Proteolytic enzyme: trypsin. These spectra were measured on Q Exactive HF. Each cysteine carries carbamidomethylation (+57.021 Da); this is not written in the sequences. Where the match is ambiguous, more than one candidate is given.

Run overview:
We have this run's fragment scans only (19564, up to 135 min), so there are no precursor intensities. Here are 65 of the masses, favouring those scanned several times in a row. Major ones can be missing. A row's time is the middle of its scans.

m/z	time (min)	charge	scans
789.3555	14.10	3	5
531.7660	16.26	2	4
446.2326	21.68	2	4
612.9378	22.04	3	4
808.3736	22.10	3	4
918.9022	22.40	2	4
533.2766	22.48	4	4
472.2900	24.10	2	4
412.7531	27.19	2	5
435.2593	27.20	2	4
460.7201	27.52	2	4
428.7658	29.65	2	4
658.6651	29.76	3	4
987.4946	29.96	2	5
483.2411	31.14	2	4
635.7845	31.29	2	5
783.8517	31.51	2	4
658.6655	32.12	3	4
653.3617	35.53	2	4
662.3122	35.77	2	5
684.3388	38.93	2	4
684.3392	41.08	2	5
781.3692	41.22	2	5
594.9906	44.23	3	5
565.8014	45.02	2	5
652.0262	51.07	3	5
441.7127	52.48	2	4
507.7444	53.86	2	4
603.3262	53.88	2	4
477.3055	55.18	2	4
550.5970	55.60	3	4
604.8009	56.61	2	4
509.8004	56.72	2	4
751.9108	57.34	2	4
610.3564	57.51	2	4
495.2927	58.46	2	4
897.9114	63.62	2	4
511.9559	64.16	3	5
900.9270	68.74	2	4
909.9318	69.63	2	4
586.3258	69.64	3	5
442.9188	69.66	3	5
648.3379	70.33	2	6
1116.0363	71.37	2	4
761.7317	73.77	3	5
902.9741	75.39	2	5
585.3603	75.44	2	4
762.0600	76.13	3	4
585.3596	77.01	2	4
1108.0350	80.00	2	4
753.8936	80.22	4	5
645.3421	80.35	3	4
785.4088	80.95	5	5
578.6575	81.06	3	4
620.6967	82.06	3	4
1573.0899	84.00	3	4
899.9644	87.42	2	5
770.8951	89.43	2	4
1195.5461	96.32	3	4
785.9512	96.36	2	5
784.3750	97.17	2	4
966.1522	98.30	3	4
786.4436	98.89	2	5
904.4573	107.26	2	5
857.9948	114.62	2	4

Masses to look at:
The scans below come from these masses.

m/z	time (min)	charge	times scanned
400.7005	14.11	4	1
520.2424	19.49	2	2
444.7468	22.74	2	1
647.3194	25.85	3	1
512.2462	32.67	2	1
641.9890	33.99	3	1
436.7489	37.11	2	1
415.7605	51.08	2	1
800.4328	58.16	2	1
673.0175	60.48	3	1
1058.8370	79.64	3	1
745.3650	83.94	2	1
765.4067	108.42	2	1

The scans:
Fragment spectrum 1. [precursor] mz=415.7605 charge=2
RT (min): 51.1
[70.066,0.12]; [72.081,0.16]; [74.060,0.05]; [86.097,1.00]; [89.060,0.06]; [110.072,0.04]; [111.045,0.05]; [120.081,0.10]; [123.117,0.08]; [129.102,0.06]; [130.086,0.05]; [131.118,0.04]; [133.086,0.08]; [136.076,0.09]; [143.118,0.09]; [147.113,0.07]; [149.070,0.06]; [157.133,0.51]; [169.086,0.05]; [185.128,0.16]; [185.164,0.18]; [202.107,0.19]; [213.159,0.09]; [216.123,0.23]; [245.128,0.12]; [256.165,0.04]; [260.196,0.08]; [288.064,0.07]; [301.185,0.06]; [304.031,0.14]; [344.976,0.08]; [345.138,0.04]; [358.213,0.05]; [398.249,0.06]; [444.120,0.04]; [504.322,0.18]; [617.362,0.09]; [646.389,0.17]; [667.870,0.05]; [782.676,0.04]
Identified fragments: 70.07: immonium P, 86.10: immonium L/I, 120.08: immonium F, 129.10: y(1)-H2O, 130.09: y(1)-NH3, 147.11: y(1), 157.13: a(2), 185.13: b(2), 245.13: internal-PF, 256.17: b(3), 260.20: y(2), 358.21: internal-PFL, 504.32: y(4), 646.39: y(6)
Ranking:
  ALAAPFLK: 98%

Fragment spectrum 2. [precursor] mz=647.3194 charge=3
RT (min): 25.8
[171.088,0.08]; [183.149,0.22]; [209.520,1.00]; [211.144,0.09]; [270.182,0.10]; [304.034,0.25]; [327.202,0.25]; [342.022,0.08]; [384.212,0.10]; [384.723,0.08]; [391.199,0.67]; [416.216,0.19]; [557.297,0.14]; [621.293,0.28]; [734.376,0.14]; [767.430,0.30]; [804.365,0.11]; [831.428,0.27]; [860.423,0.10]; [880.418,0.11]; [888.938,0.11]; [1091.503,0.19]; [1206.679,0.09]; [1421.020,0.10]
Identified fragments: 270.18: b(3), 327.20: y(3)-CH4SO, 391.20: y(3), 416.22: y(7) 2+, 557.30: y(5)-CH4SO, 621.29: y(5), 734.38: y(6), 767.43: y(7)-CH4SO, 831.43: y(7), 880.42: b(8), 1091.50: b(11)-H2O
Ranking:
  VGIEQTHDAGTPITEPM[Oxidation]K: 90%

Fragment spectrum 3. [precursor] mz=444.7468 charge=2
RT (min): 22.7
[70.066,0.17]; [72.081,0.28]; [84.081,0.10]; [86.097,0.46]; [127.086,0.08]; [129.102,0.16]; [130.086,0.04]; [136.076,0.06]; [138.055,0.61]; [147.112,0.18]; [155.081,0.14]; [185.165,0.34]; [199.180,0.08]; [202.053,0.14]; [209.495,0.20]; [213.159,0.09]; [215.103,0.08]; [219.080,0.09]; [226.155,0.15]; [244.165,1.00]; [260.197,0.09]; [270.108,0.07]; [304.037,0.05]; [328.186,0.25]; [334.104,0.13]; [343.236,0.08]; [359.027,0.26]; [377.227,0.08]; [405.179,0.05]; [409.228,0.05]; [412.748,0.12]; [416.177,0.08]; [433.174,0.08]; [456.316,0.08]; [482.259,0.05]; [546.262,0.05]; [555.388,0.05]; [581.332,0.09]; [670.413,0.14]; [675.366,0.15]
Identified fragments: 70.07: immonium P, 72.08: immonium V, 84.08: immonium K-NH3, 86.10: immonium L/I, 129.10: y(1)-H2O, 130.09: y(1)-NH3, 147.11: y(1), 155.08: b(2)-CH4SO, 185.17: internal-VL-CO, 213.16: internal-VL, 215.10: internal-DV, 219.08: b(2), 226.16: y(2)-H2O, 244.17: y(2), 270.11: b(3)-CH4SO, 328.19: internal-DVL, 334.10: b(3), 343.24: y(3), 377.23: y(7)-CH4SO 2+, 405.18: a(4), 409.23: y(7) 2+, 412.75: p-CH4SO 2+, 433.17: b(4), 456.32: y(4), 482.26: b(5)-CH4SO, 546.26: b(5), 555.39: y(5), 581.33: b(6)-CH4SO, 670.41: y(6)
Ranking:
  AM[Oxidation]DVLVPK: 99%

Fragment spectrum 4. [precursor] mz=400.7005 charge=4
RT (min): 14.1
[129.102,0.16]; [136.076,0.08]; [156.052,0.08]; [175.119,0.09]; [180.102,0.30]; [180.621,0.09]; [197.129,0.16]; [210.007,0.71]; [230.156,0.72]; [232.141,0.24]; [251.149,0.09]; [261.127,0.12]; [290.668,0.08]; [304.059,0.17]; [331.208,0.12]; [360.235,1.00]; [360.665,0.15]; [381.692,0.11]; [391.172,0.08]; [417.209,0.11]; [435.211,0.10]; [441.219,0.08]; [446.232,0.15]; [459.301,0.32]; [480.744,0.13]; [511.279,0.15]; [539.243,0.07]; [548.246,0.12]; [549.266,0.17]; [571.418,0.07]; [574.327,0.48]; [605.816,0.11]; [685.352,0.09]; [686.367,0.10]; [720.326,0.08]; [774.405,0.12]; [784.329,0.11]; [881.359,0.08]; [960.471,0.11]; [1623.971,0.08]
Identified fragments: 129.10: y(1)-H2O, 180.62: y(3) 2+, 197.13: b(2)-CH4SO, 230.16: y(4) 2+, 251.15: internal-LH, 261.13: b(2), 360.24: y(3), 459.30: y(4), 480.74: y(9) 2+, 549.27: y(10) 2+, 574.33: y(5), 605.82: y(11) 2+, 685.35: y(6)-H2O, 774.41: y(7), 960.47: y(9)
Ranking:
  LM[Oxidation]ELHGEAEDVGRK: 99%

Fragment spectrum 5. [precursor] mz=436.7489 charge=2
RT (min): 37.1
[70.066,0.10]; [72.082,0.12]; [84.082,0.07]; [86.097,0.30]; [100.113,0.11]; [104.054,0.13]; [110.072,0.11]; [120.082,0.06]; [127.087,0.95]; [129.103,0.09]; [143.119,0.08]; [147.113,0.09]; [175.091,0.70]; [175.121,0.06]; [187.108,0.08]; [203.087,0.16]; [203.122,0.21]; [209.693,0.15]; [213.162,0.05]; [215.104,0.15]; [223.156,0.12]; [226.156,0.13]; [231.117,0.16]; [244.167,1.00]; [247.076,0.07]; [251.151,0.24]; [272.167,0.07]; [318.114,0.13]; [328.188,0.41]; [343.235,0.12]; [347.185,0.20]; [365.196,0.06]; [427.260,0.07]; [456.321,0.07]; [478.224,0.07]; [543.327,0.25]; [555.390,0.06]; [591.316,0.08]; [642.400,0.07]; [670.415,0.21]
Relative to scan 3, the neutral mass is about 16.00 Da lighter. Recurring here: that scan's y(1), y(2), y(3), y(4), y(5) and y(6). Moved by the same mass: that scan's b(2) to 203.09, b(3) to 318.11.
Identified fragments: 70.07: immonium P, 72.08: immonium V, 84.08: immonium K-NH3, 86.10: immonium L/I, 104.05: immonium M, 129.10: y(1)-H2O, 147.11: y(1), 175.09: a(2), 187.11: internal-DV-CO, 203.09: b(2), 213.16: internal-VL, 215.10: internal-DV, 226.16: y(2)-H2O, 244.17: y(2), 247.08: internal-MD, 318.11: b(3), 328.19: internal-DVL, 343.24: y(3), 427.26: internal-DVLV, 456.32: y(4), 555.39: y(5), 670.42: y(6)
Ranking:
  AMDVLVPK: 99%

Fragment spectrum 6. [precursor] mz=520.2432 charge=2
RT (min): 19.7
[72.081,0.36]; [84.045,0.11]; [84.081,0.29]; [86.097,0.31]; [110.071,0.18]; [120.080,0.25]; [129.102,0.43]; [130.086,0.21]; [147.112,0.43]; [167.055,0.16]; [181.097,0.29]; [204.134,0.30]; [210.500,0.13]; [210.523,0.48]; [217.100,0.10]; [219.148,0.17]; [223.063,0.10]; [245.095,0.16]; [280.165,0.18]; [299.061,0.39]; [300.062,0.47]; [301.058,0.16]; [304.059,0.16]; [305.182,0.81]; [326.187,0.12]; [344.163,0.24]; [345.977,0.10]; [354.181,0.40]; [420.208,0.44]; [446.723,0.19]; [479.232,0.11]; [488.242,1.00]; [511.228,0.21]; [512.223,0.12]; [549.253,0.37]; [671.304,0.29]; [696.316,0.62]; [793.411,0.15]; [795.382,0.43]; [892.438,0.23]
Identified fragments: 72.08: immonium V, 84.05: immonium E-H2O, 84.08: immonium K-NH3, 120.08: immonium F, 129.10: y(1)-H2O, 130.09: y(1)-NH3, 147.11: y(1), 181.10: b(2)-CH4SO, 204.13: y(2), 217.10: a(2), 245.10: b(2), 280.17: b(3)-CH4SO, 305.18: y(3), 344.16: b(3), 420.21: y(4), 446.72: y(8) 2+, 488.24: p-CH4SO 2+, 549.25: y(5), 671.30: b(6)-CH4SO, 696.32: y(6), 795.38: y(7), 892.44: y(8)
Ranking:
  M[Oxidation]PVFEDTGK: 99%

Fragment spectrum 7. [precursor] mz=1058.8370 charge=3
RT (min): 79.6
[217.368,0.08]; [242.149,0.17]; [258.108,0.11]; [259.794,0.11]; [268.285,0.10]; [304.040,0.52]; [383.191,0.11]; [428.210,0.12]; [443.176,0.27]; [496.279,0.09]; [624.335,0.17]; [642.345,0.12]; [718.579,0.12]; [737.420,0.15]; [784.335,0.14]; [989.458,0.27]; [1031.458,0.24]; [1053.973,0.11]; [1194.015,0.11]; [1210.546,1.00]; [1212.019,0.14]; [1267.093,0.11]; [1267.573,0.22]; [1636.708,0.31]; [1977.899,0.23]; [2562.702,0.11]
Identified fragments: 242.15: b(3), 258.11: internal-AAD, 428.21: b(5), 443.18: internal-PTDE, 624.34: b(7)-H2O, 642.35: b(7), 737.42: b(8)-H2O, 989.46: y(16) 2+, 1031.46: y(8), 1053.97: y(17) 2+, 1210.55: y(20) 2+, 1267.09: y(21) 2+, 1636.71: y(13), 1977.90: y(16)
Ranking:
  AVAADLTLPTDEPMIAEYELPREEEDEK: 90%

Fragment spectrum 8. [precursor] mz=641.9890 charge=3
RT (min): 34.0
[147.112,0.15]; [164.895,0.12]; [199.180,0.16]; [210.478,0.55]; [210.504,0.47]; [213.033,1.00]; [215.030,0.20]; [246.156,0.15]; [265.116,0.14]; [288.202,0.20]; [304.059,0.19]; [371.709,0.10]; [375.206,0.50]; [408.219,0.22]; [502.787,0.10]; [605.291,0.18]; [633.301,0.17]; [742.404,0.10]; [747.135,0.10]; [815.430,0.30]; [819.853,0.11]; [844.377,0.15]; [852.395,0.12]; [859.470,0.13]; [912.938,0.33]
Relative to scan 2, the neutral mass is about 15.99 Da lighter. Moved by the same mass, divided by the ion's charge: that scan's y(3) to 375.21, y(5) to 605.29, y(7) to 815.43, y(7) 2+ to 408.22.
Identified fragments: 147.11: y(1), 375.21: y(3), 408.22: y(7) 2+, 605.29: y(5), 815.43: y(7), 912.94: y(17) 2+
Ranking:
  VGIEQTHDAGTPITEPMK: 90%

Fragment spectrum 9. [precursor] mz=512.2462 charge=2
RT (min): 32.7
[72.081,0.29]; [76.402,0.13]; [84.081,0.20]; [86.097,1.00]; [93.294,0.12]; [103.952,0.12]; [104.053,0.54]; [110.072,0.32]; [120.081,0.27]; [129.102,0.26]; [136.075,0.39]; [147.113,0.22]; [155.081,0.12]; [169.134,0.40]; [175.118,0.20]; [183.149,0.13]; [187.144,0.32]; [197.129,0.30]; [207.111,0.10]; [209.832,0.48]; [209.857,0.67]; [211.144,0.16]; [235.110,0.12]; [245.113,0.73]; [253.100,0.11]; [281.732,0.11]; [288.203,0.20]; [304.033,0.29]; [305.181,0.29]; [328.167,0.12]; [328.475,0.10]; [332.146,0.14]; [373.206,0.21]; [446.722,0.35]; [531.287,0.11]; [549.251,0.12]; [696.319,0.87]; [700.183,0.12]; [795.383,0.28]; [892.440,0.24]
Relative to scan 6, this peptide measures about 15.99 Da lighter. Recurring here: that scan's y(1), y(3), y(5), y(6), y(7), y(8) and y(8) 2+. Shifted by that mass: scan 6's b(3) to 328.17.
Identified fragments: 72.08: immonium V, 84.08: immonium K-NH3, 104.05: immonium M, 120.08: immonium F, 129.10: y(1)-H2O, 147.11: y(1), 305.18: y(3), 328.17: b(3), 446.72: y(8) 2+, 549.25: y(5), 696.32: y(6), 795.38: y(7), 892.44: y(8)
Ranking:
  MPVFEDTGK: 99%

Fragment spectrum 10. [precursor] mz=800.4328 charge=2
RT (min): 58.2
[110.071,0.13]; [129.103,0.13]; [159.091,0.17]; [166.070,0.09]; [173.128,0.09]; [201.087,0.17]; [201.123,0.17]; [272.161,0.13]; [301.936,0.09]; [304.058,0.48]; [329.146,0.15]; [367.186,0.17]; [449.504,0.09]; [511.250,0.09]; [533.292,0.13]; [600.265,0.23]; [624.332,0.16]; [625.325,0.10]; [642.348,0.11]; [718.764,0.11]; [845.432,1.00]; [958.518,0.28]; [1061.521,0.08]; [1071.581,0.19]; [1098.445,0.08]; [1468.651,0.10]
Identified fragments: 129.10: y(1)-H2O, 173.13: a(2), 201.09: internal-AE, 201.12: b(2), 272.16: b(3), 329.15: internal-AEQ, 511.25: b(5)-H2O, 533.29: y(5), 600.27: internal-PSQATD, 624.33: b(6)-H2O, 625.33: b(6)-NH3, 642.35: b(6), 845.43: y(8), 958.52: y(9)
Ranking:
  SLAEQLLPSQATDVK: 90%

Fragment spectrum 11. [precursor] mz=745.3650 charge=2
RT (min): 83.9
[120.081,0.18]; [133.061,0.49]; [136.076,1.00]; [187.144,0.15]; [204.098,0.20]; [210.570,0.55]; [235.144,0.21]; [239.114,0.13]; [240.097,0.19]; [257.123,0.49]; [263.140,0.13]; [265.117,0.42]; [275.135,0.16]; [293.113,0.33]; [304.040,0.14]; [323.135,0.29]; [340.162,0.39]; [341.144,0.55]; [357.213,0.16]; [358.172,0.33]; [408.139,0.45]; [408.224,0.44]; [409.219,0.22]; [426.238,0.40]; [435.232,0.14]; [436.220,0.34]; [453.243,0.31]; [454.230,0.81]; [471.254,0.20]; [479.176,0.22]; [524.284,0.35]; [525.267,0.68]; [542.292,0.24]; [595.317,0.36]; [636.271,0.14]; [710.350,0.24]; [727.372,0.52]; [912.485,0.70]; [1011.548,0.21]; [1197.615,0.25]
Identified fragments: 120.08: immonium F, 136.08: immonium Y, 265.12: a(2), 293.11: b(2), 408.14: b(3), 479.18: b(4), 912.49: y(8), 1011.55: y(9), 1197.62: y(11)
Ranking:
  YEDAVGFFTEAIK: 90%

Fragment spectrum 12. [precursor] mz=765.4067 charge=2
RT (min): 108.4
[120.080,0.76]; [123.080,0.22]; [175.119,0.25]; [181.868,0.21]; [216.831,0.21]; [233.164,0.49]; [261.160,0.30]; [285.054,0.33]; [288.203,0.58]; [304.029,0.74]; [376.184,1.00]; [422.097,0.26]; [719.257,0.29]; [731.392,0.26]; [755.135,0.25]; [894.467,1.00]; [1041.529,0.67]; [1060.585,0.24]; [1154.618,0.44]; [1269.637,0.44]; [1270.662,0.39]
Identified fragments: 120.08: immonium F, 175.12: y(1), 233.16: a(2), 261.16: b(2), 288.20: y(2), 376.18: b(3), 731.39: y(6), 894.47: y(7), 1041.53: y(8), 1154.62: y(9), 1269.64: y(10)
Ranking:
  LFDLFYQLSDIR: 99%

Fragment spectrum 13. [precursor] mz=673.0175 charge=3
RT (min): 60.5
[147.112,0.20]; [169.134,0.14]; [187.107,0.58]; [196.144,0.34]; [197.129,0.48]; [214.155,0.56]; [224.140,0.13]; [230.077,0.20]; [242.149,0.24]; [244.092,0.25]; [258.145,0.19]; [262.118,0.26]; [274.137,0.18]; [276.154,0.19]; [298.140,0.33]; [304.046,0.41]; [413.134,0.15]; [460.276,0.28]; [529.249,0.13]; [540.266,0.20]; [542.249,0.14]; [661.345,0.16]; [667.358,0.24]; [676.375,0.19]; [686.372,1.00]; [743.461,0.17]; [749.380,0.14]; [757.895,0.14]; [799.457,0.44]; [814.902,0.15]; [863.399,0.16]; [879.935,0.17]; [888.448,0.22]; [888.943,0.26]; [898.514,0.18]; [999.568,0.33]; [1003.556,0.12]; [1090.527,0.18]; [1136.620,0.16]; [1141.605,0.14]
Identified fragments: 147.11: y(1), 214.16: a(2), 224.14: b(2)-H2O, 242.15: b(2), 258.15: y(2)-H2O, 262.12: internal-FN, 276.15: y(2), 298.14: internal-PEA, 460.28: y(4), 540.27: internal-PEALE, 667.36: y(12)-H2O 2+, 686.37: y(6), 749.38: y(13)-NH3 2+, 757.90: y(13) 2+, 799.46: y(7), 814.90: b(14) 2+, 863.40: b(7)-H2O, 879.94: y(15)-NH3 2+, 888.45: y(15) 2+, 888.94: y(15) 2+ M+1, 898.51: y(8), 999.57: y(9), 1136.62: y(10)
Ranking:
  QIFNYTNHTVLPEALEK: 99%

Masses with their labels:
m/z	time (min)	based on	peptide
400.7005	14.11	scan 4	LM[Oxidation]ELHGEAEDVGRK
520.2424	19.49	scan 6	M[Oxidation]PVFEDTGK
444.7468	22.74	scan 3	AM[Oxidation]DVLVPK
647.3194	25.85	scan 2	VGIEQTHDAGTPITEPM[Oxidation]K
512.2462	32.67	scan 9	MPVFEDTGK
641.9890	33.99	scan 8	VGIEQTHDAGTPITEPMK
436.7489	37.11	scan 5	AMDVLVPK
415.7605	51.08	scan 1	ALAAPFLK
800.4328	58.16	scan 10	SLAEQLLPSQATDVK
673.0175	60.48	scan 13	QIFNYTNHTVLPEALEK
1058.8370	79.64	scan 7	AVAADLTLPTDEPMIAEYELPREEEDEK
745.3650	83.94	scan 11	YEDAVGFFTEAIK
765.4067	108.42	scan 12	LFDLFYQLSDIR